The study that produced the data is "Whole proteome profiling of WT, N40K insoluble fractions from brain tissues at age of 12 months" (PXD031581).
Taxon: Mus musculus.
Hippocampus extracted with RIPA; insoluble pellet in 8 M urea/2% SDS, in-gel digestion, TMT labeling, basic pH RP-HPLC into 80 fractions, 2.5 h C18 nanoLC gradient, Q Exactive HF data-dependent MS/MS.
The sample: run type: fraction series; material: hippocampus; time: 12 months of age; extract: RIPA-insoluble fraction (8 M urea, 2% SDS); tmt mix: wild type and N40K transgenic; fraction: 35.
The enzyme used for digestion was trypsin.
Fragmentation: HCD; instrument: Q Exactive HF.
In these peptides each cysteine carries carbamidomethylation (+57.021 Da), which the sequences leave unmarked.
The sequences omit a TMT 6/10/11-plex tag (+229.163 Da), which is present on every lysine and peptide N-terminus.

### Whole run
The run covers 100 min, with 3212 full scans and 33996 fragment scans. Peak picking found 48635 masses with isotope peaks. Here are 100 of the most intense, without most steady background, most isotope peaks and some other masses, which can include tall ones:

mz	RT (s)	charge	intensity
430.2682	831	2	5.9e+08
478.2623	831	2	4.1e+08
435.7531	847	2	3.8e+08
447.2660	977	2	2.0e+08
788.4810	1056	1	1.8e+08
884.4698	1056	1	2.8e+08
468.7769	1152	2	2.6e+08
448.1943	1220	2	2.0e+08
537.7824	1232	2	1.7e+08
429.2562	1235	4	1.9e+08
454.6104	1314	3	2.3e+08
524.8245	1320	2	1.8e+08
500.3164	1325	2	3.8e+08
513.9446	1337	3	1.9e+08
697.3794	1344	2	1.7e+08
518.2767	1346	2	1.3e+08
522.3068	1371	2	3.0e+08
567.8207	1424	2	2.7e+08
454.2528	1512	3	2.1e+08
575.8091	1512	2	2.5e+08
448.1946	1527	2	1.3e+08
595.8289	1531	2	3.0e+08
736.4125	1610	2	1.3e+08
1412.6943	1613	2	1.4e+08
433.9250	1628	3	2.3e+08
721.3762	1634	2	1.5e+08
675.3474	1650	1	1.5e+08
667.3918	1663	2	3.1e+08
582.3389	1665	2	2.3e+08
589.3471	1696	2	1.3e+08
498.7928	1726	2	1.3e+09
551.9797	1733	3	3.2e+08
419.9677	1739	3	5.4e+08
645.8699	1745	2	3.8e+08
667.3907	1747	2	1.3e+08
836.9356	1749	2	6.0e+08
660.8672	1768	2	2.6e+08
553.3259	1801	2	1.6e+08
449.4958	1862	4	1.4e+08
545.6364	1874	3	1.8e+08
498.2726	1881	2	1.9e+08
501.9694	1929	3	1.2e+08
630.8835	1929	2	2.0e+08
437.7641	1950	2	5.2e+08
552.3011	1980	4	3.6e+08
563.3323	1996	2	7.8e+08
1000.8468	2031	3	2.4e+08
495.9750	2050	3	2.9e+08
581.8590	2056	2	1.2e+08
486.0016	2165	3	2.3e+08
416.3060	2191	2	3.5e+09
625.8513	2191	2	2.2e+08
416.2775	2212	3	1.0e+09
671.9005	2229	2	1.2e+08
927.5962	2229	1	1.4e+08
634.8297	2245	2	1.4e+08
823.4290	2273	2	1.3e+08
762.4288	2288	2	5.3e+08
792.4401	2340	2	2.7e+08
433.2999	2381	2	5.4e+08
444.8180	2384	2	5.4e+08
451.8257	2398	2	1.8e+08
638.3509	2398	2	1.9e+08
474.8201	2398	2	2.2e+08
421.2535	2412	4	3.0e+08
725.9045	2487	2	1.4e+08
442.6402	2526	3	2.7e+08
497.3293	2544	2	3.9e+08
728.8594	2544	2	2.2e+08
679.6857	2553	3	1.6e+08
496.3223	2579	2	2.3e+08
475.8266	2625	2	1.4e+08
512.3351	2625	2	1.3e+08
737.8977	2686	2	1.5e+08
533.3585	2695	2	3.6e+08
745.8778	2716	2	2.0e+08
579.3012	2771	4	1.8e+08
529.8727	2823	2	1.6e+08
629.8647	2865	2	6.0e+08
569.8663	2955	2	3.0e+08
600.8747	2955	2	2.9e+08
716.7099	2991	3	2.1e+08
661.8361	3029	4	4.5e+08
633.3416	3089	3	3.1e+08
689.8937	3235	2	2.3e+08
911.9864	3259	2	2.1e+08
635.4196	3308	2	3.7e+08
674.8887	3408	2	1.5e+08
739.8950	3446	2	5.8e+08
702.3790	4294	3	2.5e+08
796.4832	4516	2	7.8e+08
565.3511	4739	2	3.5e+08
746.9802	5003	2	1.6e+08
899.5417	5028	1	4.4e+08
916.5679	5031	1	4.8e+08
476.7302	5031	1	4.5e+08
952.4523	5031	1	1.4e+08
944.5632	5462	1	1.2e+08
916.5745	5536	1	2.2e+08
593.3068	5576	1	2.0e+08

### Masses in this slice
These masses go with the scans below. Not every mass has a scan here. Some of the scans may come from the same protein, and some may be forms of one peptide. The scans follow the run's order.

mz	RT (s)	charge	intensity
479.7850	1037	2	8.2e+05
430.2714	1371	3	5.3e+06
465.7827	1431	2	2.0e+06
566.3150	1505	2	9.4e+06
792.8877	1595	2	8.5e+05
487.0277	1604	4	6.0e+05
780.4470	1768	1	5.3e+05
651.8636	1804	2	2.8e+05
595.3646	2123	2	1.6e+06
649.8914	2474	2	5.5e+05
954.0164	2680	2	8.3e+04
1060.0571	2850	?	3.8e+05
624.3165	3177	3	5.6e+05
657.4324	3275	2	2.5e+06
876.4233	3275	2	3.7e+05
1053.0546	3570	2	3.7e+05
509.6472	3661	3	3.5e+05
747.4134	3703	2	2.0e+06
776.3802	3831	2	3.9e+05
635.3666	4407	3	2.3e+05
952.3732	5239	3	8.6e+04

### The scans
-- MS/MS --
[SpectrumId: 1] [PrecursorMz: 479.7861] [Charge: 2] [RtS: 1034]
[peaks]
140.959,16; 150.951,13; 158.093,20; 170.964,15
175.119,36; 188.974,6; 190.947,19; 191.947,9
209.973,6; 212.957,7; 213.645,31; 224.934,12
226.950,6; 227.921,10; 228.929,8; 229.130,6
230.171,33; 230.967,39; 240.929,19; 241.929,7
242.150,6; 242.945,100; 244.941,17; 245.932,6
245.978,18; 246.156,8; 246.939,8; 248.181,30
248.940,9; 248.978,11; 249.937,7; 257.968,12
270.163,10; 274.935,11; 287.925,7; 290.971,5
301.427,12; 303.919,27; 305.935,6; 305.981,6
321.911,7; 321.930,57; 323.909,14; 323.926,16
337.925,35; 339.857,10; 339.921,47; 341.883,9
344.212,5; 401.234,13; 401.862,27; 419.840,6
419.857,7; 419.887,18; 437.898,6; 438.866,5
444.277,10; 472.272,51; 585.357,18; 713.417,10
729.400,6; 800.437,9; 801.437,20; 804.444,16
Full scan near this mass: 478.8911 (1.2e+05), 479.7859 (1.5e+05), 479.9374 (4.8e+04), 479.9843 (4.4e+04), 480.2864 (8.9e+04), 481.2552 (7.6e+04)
Rank 1: NGALQAR
Confidence in the match: 0.98
Fragment ions:
158.093 y1-NH3
175.119 y1
229.130 y2-NH3
230.171 whole tag
246.156 y2
344.212 b1
401.234 b2
444.277 a3
472.272 b3
585.357 b4
713.417 b5

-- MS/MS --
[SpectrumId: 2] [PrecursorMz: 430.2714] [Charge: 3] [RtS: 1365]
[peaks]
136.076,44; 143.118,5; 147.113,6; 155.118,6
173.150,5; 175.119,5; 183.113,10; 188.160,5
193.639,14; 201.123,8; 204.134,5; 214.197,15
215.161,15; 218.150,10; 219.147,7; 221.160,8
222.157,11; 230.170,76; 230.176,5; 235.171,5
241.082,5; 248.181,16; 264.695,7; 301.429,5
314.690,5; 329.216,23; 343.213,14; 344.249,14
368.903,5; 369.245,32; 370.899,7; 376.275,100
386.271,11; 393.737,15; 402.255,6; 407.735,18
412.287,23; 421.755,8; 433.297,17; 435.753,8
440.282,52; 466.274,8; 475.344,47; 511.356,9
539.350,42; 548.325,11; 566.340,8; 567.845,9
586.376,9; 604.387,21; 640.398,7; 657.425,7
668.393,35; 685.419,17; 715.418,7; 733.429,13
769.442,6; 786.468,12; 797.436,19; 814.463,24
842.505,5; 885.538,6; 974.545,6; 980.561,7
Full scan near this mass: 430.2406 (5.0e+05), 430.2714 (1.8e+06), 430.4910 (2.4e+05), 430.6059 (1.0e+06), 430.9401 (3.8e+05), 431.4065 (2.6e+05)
Rank 1: RAVEEVK
Confidence in the match: 0.99
Fragment ions:
193.639 b1^2
230.170 whole tag
343.213 b4^2
376.275 y1
386.271 b1
407.735 b5^2
440.282 b2-NH3
475.344 y2
539.350 b3-NH3
586.376 y3-H2O
604.387 y3
657.425 a4
668.393 b4-NH3
685.419 b4
715.418 y4-H2O
733.429 y4
786.468 a5
797.436 b5-NH3
814.463 b5

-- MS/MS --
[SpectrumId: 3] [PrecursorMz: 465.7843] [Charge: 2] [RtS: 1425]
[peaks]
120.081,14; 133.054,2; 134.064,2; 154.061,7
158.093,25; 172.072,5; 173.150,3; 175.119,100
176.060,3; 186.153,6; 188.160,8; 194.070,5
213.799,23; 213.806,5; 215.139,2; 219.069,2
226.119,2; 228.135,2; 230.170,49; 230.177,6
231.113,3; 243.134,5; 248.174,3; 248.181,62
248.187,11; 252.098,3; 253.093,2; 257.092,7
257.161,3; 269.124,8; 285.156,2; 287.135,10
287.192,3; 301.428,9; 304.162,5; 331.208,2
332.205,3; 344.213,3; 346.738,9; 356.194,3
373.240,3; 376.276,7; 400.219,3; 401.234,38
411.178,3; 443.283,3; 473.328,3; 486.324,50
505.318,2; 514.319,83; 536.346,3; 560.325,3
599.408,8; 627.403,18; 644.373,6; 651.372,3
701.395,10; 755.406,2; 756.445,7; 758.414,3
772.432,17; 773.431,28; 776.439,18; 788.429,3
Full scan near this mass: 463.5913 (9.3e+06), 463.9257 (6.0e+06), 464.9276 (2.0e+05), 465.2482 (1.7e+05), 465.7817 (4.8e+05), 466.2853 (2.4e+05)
Rank 1: GGGLIER
Confidence in the match: 0.99
Fragment ions:
158.093 y1-NH3
175.119 y1
215.139 internal IE-CO
228.135 internal GGL
230.170 whole tag
243.134 internal IE
287.135 y2-NH3
287.192 b1
304.162 y2
344.213 b2
373.240 a3
400.219 y3-NH3
401.234 b3
486.324 a4
514.319 b4
599.408 a5
627.403 b5
644.373 y6
756.445 b6

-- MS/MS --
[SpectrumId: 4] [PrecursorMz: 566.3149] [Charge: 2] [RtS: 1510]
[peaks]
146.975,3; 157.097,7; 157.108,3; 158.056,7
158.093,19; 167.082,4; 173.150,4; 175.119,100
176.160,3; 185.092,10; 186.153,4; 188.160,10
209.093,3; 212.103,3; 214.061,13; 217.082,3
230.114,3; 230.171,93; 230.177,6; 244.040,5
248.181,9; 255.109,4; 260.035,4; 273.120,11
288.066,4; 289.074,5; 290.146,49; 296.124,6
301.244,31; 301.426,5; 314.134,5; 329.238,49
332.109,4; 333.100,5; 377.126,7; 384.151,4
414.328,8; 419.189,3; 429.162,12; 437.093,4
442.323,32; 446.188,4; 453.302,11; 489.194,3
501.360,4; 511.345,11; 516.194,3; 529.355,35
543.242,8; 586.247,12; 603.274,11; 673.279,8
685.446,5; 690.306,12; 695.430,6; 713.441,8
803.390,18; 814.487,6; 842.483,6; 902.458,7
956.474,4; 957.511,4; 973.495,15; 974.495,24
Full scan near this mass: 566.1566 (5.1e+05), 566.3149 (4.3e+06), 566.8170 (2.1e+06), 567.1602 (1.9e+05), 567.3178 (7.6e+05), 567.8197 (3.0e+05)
Rank 1: VISPSEDR
Confidence in the match: 0.99
Fragment ions:
157.097 internal SP-CO
157.108 y1-H2O
158.093 y1-NH3
167.082 internal SP-H2O
175.119 y1
185.092 internal SP
217.082 internal SE
230.171 whole tag
273.120 y2-NH3
290.146 y2
296.124 internal PSE-H2O
301.244 a1
314.134 internal PSE
329.238 b1
332.109 internal SED
414.328 a2
419.189 y3
429.162 internal PSED
442.323 b2
489.194 y4-NH3
501.360 a3
511.345 b3-H2O
529.355 b3
586.247 y5-NH3
603.274 y5
673.279 y6-NH3
685.446 a5
690.306 y6
695.430 b5-H2O
713.441 b5
803.390 y7
814.487 a6
842.483 b6
957.511 b7

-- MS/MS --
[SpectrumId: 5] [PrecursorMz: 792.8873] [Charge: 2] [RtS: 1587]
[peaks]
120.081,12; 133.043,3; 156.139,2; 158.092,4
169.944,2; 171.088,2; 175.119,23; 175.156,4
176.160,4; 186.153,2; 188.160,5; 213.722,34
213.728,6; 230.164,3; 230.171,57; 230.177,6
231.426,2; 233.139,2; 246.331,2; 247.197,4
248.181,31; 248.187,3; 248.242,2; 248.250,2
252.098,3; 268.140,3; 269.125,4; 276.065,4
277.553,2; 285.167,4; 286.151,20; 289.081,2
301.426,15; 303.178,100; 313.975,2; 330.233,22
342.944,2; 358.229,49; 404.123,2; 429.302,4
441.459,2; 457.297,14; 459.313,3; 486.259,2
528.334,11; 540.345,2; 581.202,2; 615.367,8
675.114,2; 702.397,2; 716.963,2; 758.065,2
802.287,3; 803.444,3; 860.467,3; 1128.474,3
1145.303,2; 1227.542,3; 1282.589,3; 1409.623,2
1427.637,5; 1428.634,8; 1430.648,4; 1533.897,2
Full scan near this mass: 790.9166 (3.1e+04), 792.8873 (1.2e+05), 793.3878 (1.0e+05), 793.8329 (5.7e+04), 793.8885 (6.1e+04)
Rank 1: QVASSTGFCDQR
Confidence in the match: 0.99
Fragment ions:
120.081 Imm-F
133.043 Imm-C(cam)
158.092 y1-NH3
175.119 y1
230.171 whole tag
276.065 internal CD
285.167 y2-H2O
286.151 y2-NH3
303.178 y2
330.233 a1
358.229 b1
404.123 internal CDQ
429.302 a2
457.297 b2
528.334 b3
615.367 b4
702.397 b5
803.444 b6
860.467 b7
1128.474 y10
1227.542 y11
1282.589 b10

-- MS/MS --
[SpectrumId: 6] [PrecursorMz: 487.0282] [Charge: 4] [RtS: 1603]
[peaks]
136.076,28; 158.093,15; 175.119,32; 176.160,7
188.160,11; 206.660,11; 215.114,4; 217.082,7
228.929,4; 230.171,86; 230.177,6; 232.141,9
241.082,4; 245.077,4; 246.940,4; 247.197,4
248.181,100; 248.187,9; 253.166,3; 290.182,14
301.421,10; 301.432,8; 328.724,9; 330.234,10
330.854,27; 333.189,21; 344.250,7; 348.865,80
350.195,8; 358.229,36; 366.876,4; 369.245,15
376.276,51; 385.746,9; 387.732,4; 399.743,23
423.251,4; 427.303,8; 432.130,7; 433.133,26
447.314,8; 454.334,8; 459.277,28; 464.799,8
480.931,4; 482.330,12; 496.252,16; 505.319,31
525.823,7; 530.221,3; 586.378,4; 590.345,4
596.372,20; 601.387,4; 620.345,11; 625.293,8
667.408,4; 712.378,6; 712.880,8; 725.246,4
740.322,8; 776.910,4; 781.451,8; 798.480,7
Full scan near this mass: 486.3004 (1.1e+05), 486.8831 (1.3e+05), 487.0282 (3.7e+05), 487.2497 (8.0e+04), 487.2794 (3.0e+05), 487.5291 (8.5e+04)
Rank 1: RINANIREEDEK
Confidence in the match: 0.90
Fragment ions:
230.171 whole tag
253.166 y2^2
376.276 y1
399.743 b5^2
480.931 b10^3
482.330 b2-NH3
505.319 y2
525.823 b7-NH3^2
530.221 internal REED
590.345 b8-NH3^2
596.372 b3-NH3
620.345 y3
667.408 b4-NH3
712.378 b10-NH3^2
712.880 b10-NH3^2 M+1
781.451 b5-NH3
798.480 b5

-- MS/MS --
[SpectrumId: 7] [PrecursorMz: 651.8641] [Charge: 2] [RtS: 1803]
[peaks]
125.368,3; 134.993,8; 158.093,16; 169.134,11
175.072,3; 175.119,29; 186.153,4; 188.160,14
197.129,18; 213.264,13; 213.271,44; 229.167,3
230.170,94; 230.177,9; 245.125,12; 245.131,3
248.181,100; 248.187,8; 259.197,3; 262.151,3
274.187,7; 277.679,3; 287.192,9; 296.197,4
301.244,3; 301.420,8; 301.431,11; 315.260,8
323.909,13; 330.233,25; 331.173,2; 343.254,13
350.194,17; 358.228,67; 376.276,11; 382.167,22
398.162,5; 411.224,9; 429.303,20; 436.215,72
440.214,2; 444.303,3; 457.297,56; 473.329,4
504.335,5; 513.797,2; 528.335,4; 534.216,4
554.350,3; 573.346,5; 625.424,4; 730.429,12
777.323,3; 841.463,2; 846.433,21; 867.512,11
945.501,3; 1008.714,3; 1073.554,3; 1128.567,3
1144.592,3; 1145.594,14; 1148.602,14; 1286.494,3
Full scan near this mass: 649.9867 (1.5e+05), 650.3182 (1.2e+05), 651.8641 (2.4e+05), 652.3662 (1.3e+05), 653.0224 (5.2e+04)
Rank 1: GAVPVVDSSSR
Confidence in the match: 0.99
Fragment ions:
158.093 y1-NH3
175.119 y1
230.170 whole tag
245.125 y2-NH3
259.197 a1
262.151 y2
287.192 b1
296.197 internal VPV
330.233 a2
331.173 y3-H2O
358.228 b2
411.224 internal PVVD
429.303 a3
436.215 y4
457.297 b3
534.216 y5-NH3
554.350 b4
846.433 y8
867.512 b7
945.501 y9

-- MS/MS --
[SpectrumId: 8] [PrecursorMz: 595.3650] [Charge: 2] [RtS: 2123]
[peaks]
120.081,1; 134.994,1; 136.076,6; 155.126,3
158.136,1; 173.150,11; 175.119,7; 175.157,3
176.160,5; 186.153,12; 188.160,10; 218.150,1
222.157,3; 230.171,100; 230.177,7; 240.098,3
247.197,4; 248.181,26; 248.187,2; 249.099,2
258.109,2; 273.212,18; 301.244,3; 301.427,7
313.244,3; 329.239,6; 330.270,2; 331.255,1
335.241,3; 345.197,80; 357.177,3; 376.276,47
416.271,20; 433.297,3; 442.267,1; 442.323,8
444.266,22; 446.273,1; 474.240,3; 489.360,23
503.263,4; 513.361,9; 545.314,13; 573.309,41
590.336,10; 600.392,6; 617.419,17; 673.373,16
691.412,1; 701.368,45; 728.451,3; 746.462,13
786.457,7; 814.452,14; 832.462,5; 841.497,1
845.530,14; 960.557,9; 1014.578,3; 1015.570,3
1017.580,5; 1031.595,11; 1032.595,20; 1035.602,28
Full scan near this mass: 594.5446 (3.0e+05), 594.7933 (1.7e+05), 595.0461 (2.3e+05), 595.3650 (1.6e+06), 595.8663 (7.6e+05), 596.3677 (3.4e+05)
Rank 1: DVEALGK
Confidence in the match: 0.95
Fragment ions:
230.171 whole tag
345.197 b1
376.276 y1
416.271 a2
433.297 y2
444.266 b2
545.314 a3
573.309 b3
600.392 y4-NH3
617.419 y4
728.451 y5-H2O
746.462 y5
786.457 a6
814.452 b6
845.530 y6

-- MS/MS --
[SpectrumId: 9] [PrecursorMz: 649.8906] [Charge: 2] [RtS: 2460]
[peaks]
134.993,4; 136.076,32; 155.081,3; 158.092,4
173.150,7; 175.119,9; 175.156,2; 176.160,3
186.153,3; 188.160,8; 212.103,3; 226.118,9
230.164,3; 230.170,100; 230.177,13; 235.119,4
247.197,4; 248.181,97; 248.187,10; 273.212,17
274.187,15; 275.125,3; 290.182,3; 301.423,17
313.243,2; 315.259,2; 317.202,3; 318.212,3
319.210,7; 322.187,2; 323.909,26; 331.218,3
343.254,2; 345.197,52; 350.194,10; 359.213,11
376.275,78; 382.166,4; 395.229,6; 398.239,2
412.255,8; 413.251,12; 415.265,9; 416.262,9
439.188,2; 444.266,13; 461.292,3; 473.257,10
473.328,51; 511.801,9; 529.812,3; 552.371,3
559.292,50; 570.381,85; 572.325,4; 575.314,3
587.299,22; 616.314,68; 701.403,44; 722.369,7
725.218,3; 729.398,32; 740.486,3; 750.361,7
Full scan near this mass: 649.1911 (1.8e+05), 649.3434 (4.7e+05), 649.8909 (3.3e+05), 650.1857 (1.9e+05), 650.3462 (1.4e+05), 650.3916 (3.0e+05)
Rank 1: DVDGLPPK
Confidence in the match: 0.99
Fragment ions:
230.170 whole tag
317.202 a1
345.197 b1
376.275 y1
444.266 b2
473.328 y2
552.371 y3-H2O
559.292 b3
570.381 y3
616.314 b4
701.403 a5
729.398 b5
740.486 y5

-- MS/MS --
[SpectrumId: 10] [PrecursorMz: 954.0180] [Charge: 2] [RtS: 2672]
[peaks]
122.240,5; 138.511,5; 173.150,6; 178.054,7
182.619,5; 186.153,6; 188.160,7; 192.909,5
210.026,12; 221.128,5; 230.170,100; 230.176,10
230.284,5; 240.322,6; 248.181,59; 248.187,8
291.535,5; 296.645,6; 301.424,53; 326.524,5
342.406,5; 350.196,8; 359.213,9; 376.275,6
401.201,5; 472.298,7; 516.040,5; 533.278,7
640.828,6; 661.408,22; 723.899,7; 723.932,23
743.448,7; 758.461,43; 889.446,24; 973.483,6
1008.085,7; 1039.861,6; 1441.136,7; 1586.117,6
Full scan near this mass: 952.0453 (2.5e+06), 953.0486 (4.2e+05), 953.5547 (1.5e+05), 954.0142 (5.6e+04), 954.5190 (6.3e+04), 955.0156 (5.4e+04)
Rank 1: ESSLQDM[+15.9949]LPPSTK
Confidence in the match: 0.99
Fragment ions:
230.170 whole tag
359.213 b1
376.275 y1
533.278 b3
661.408 y4
758.461 y5
889.446 b6

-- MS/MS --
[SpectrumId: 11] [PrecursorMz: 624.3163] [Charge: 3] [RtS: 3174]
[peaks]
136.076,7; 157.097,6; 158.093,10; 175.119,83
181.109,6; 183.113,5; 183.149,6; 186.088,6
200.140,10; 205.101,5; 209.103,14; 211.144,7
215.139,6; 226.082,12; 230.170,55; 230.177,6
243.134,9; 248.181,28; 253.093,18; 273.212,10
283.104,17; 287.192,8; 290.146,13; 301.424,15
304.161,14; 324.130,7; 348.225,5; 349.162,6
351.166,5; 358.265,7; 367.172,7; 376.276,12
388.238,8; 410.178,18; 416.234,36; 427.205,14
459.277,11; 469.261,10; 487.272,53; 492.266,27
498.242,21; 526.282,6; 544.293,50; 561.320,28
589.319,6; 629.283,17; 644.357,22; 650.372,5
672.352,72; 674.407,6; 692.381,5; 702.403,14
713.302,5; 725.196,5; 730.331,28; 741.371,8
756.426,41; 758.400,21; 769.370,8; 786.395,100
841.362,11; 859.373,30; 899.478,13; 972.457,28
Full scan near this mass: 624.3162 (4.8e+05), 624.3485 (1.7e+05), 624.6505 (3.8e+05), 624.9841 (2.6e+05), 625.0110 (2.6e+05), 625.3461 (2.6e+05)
Rank 1: GEAGQNLLETMAHDR
Confidence in the match: 0.99
Fragment ions:
158.093 y1-NH3
175.119 y1
181.109 internal AH-CO
186.088 internal GQ
205.101 y3-H2O^2
209.103 internal AH
215.139 internal LE-CO
230.170 whole tag
243.134 internal LE
253.093 internal HD
287.192 b1
290.146 y2
324.130 internal AHD
388.238 a2
410.178 y3-NH3
416.234 b2
427.205 y3
459.277 a3
469.261 b3-H2O
487.272 b3
498.242 y4
526.282 b4-H2O
544.293 b4
629.283 y5
644.357 a5
672.352 b5
713.302 y6-NH3
730.331 y6
758.400 a6
769.370 b6-NH3
786.395 b6
841.362 y7-H2O
859.373 y7
899.478 b7
972.457 y8

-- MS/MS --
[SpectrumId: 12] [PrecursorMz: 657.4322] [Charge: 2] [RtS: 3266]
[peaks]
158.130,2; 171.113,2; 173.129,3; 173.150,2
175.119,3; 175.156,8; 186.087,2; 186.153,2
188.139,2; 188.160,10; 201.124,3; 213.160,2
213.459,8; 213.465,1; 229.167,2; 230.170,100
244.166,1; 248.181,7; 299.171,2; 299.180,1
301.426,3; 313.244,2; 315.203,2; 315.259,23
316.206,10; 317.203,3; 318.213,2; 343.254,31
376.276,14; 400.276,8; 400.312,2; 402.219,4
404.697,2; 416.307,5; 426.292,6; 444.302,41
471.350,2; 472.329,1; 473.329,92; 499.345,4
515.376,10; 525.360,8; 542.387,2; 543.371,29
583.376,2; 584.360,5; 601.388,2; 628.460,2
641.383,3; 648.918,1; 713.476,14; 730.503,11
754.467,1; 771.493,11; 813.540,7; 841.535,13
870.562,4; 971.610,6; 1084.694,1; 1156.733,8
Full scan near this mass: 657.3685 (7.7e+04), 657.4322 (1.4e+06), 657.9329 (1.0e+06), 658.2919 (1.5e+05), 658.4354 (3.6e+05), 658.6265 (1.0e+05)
Rank 1: LTVLGQPK
Confidence in the match: 0.99
Fragment ions:
171.113 internal LG
173.129 internal TV-CO
186.087 internal GQ
201.124 internal TV
213.160 internal VL
230.170 whole tag
299.171 internal LGQ
315.259 a1
343.254 b1
376.276 y1
416.307 a2
426.292 b2-H2O
444.302 b2
473.329 y2
515.376 a3
525.360 b3-H2O
543.371 b3
583.376 y3-H2O
584.360 y3-NH3
601.388 y3
641.383 y4-NH3
648.918 precursor-NH3^2
713.476 b5
754.467 y5-NH3
771.493 y5
813.540 a6
841.535 b6
870.562 y6
971.610 y7

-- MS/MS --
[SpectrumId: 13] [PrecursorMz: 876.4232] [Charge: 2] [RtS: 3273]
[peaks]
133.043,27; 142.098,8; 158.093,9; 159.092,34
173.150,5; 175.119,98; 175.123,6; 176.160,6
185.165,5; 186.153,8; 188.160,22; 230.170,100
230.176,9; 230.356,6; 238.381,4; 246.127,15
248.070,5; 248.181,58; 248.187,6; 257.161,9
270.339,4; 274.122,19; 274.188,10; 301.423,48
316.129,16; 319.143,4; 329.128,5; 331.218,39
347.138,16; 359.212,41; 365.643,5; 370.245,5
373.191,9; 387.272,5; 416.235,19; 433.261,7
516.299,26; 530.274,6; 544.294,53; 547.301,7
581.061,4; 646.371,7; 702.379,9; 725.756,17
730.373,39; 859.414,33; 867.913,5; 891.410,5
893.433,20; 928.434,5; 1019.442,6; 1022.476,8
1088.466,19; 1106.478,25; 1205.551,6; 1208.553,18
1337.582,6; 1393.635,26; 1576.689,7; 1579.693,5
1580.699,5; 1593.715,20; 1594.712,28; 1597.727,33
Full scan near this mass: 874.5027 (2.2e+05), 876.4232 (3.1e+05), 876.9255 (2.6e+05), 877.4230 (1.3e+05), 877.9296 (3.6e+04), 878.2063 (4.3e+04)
Rank 1: EGQWECSVCLVR
Confidence in the match: 0.99
Fragment ions:
133.043 Imm-C(cam)
158.093 y1-NH3
159.092 Imm-W
175.119 y1
230.170 whole tag
246.127 internal CL-CO
248.070 internal CS
257.161 y2-NH3
274.122 internal CL
274.188 y2
316.129 internal WE
329.128 internal CSV-H2O
331.218 a1
347.138 internal CSV
359.212 b1
370.245 y3-NH3
373.191 internal VCL
387.272 y3
416.235 b2
516.299 a3
530.274 y4-NH3
544.294 b3
547.301 y4
646.371 y5
702.379 a4
730.373 b4
859.414 b5
867.913 precursor-NH3^2
893.433 y7
1019.442 b6
1022.476 y8
1088.466 b7-H2O
1106.478 b7
1205.551 b8
1208.553 y9
1393.635 y11

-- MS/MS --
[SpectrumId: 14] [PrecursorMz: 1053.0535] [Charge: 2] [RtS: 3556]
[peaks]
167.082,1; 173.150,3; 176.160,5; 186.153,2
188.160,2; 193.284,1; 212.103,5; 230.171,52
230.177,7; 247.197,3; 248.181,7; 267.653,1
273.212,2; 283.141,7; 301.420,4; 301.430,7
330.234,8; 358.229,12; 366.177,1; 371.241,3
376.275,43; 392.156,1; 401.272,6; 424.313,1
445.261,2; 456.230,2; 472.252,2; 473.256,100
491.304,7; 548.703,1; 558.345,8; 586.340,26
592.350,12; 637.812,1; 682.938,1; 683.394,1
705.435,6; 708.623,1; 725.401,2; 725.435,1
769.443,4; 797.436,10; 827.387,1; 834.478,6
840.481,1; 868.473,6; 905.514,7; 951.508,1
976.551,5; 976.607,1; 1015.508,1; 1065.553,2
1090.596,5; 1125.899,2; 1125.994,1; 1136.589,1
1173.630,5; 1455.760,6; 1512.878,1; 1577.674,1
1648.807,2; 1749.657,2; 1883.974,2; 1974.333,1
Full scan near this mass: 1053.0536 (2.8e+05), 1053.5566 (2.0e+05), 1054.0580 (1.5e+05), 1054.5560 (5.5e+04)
Rank 1: QDLPNAM[+15.9949]NAAEITDK
Confidence in the match: 0.99
Fragment ions:
212.103 internal PN
230.171 whole tag
283.141 internal PNA
330.234 a1
358.229 b1
376.275 y1
445.261 a2
456.230 b2-NH3
473.256 b2
491.304 y2
558.345 a3
586.340 b3
592.350 y3
683.394 b4
705.435 y4
769.443 a5
797.436 b5
834.478 y5
840.481 a6
868.473 b6
905.514 y6
951.508 b7-CH4SO
976.551 y7
1015.508 b7
1065.553 b8-CH4SO
1090.596 y8
1136.589 b9-CH4SO
1173.630 y9-CH4SO
1455.760 y12-CH4SO

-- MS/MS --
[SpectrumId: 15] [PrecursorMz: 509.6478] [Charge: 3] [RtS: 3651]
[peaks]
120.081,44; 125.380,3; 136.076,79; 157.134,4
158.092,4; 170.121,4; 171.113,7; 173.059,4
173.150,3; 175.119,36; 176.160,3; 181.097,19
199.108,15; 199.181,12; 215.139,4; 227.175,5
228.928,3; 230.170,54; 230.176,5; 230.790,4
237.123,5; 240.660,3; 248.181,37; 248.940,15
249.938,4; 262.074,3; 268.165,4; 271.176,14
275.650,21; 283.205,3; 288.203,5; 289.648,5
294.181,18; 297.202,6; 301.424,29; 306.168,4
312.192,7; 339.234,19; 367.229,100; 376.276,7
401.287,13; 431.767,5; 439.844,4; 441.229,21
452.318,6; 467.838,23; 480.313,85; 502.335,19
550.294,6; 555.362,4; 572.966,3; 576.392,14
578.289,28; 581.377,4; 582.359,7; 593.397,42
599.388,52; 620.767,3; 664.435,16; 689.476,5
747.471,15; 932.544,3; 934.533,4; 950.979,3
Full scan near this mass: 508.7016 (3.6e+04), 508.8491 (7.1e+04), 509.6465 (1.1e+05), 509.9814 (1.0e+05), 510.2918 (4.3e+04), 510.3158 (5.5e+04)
Rank 1: HLLATYPTLIR
Confidence in the match: 0.99
Fragment ions:
136.076 Imm-Y
158.092 y1-NH3
171.113 internal PT-CO
175.119 y1
181.097 internal PT-H2O
199.108 internal PT
199.181 internal LL-CO
215.139 internal TL
227.175 internal LL
230.170 whole tag
240.660 b2^2
271.176 y2-NH3
288.203 y2
294.181 internal PTL-H2O
297.202 b3^2
312.192 internal PTL
339.234 a1
367.229 b1
401.287 y3
452.318 a2
480.313 b2
502.335 y4
581.377 y5-H2O
582.359 y5-NH3
593.397 b3
599.388 y5
664.435 b4
747.471 b5-H2O
934.533 y8

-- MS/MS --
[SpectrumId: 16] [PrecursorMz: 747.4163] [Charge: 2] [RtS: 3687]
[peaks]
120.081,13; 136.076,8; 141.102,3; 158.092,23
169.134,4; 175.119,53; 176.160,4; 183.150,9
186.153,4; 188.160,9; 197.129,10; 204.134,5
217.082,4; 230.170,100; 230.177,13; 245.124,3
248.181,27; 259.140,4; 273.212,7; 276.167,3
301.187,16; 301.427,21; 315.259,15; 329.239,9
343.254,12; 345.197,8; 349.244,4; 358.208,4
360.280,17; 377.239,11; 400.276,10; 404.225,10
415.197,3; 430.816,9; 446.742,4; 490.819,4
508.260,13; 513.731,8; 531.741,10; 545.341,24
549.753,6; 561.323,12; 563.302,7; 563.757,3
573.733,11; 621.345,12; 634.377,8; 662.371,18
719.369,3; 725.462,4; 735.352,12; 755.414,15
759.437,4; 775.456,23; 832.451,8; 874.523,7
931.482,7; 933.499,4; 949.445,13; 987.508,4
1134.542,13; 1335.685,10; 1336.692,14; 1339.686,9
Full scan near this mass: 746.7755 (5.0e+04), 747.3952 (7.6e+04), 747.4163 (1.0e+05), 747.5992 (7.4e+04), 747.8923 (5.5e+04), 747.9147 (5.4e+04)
Rank 1: DSTSVLLITCR
Confidence in the match: 0.95
Fragment ions:
158.092 y1-NH3
175.119 y1
230.170 whole tag
345.197 b1
662.371 y5
719.369 b5
775.456 y6
832.451 b6
874.523 y7
Another precursor seems to contribute: FADGDVDAVLSR [z=2] - y5 545.341, b3 563.302, b5 735.352, y7 759.437, y9 931.482, b7 949.445

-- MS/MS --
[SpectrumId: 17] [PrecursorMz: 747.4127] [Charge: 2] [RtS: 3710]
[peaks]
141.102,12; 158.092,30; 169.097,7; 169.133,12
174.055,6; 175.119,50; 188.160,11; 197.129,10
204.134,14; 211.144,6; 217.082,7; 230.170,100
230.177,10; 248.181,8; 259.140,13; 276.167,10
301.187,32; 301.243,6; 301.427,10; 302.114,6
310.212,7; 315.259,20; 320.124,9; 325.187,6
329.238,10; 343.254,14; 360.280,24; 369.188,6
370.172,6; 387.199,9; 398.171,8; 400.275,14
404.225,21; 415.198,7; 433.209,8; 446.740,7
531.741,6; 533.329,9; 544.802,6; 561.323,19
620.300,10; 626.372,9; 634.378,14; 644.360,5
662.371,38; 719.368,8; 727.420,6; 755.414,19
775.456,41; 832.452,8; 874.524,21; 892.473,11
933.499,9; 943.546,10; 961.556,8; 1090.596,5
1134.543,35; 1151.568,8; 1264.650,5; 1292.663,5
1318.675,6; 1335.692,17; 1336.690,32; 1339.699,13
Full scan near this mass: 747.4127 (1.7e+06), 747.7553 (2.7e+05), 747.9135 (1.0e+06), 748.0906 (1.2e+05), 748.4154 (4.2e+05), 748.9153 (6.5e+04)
The same precursor as scan 16 and at about the same time. Recurring here: that scan's b5, b6, y1, y5, y6 and y7.
Rank 1: DSTSVLLITCR
Confidence in the match: 0.95
Fragment ions:
158.092 y1-NH3
175.119 y1
230.170 whole tag
620.300 b4
644.360 y5-H2O
662.371 y5
719.368 b5
775.456 y6
832.452 b6
874.524 y7
943.546 y8-H2O
961.556 y8

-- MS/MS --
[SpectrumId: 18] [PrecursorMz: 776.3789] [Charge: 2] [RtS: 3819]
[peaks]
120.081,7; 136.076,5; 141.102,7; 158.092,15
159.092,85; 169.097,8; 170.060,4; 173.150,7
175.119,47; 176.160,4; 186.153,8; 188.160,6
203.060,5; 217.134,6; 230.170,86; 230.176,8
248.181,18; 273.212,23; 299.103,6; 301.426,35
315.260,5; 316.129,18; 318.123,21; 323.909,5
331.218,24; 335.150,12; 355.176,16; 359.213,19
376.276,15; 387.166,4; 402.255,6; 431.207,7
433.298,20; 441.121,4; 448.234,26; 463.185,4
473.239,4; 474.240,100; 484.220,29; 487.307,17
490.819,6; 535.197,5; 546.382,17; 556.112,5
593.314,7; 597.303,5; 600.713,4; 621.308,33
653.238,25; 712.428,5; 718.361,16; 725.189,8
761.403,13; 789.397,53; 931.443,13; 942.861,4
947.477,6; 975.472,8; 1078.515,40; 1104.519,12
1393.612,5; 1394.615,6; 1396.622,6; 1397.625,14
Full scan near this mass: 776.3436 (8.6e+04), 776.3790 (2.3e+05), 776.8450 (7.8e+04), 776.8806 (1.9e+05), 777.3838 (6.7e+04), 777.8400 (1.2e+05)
Rank 1: EDFPAWEICR
Confidence in the match: 0.99
Fragment ions:
120.081 Imm-F
141.102 internal PA-CO
158.092 y1-NH3
159.092 Imm-W
169.097 internal PA
175.119 y1
230.170 whole tag
316.129 internal WE
318.123 y2-NH3
331.218 a1
335.150 y2
355.176 internal PAW
359.213 b1
387.166 internal AWE
431.207 y3-NH3
448.234 y3
474.240 b2
484.220 internal PAWE
593.314 a3
597.303 internal PAWEI
621.308 b3
718.361 b4
761.403 a5
789.397 b5
931.443 y7
947.477 a6
975.472 b6
1078.515 y8
1104.519 b7

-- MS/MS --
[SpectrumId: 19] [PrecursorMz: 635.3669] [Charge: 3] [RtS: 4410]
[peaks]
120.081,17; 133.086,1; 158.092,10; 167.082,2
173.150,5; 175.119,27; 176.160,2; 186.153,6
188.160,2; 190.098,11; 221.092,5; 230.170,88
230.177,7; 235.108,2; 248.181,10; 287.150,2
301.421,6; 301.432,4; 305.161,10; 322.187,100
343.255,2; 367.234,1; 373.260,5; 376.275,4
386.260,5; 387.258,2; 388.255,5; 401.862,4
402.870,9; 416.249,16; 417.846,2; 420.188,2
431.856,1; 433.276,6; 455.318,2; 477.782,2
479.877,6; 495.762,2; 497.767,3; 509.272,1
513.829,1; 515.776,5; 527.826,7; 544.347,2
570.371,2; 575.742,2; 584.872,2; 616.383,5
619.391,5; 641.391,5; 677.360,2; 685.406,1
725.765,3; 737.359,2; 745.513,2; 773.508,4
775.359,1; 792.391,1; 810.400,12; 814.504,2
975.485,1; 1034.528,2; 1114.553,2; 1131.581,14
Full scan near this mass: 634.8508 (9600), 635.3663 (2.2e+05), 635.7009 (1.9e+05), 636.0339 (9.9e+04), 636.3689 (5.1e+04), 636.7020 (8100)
Rank 1: WKPPSLNSVDFR
Confidence in the match: 0.99
Fragment ions:
120.081 Imm-F
158.092 y1-NH3
175.119 y1
230.170 whole tag
305.161 y2-NH3
322.187 y2
387.258 b2^2
388.255 a1
416.249 b1
420.188 y3-NH3
455.318 internal KP
509.272 internal PPSLN
527.826 b5^2
641.391 b7^2
737.359 y6
745.513 a2
773.508 b2
1034.528 y9
1114.553 y10-NH3
1131.581 y10

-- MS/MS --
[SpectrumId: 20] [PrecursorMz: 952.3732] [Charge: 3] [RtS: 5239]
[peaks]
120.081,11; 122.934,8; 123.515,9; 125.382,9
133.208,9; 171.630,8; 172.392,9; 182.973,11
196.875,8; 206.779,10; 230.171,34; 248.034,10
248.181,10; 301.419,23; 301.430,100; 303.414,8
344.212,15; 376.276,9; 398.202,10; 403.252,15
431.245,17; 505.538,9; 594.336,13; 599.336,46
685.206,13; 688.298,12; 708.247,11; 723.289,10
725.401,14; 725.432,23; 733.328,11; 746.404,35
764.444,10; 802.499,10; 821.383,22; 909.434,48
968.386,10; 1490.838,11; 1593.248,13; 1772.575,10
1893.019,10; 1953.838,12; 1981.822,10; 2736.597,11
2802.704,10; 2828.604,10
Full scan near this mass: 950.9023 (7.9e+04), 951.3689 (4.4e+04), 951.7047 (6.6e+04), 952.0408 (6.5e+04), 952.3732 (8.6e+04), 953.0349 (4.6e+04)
Rank 1: unassigned

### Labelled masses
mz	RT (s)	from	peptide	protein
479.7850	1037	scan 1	NGALQAR	Exoc2 (or a close relative)
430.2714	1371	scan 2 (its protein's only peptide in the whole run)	RAVEEVK	Phrf1 (or a close relative) (rests on one peptide)
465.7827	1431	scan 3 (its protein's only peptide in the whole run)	GGGLIER	Adprh (rests on one peptide)
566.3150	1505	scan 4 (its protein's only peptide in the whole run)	VISPSEDR	Prkca (rests on one peptide)
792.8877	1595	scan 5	QVASSTGFCDQR	Dmd
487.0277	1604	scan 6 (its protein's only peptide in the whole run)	RINANIREEDEK	Anapc2 (rests on one peptide)
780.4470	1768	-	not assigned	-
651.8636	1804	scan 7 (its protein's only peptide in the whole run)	GAVPVVDSSSR	Ralgapa1 (rests on one peptide)
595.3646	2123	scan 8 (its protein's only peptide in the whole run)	DVEALGK	Dnah17 (rests on one peptide)
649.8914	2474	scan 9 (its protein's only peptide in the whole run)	DVDGLPPK	Strn4 (rests on one peptide)
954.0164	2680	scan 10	ESSLQDM[+15.9949]LPPSTK	Ca4
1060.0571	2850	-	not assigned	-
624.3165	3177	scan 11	GEAGQNLLETMAHDR	Ranbp2
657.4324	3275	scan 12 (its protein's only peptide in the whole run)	LTVLGQPK	Anti-human Langerin 2G3 lambda chain (G0YP42) (rests on one peptide)
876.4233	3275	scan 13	EGQWECSVCLVR	Ranbp2
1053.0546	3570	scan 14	QDLPNAM[+15.9949]NAAEITDK	Arf1 (or a close relative)
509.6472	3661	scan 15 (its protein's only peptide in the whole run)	HLLATYPTLIR	Rapgef3 (rests on one peptide)
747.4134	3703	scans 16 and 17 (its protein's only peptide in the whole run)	DSTSVLLITCR	UPF0711 protein C18orf21 homolog (Q5XFZ0) (rests on one peptide)
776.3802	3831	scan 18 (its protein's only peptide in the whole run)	EDFPAWEICR	Saxo2 (rests on one peptide)
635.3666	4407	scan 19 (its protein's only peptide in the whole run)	WKPPSLNSVDFR	Rngtt (rests on one peptide)
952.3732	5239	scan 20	not assigned	-

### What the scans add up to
- Scans 11 and 13: 2 peptides of E3 SUMO-protein ligase RanBP2 (Ranbp2, Q9ERU9). These scans cover residues 336-350 and 1470-1481 of its 3053 residues.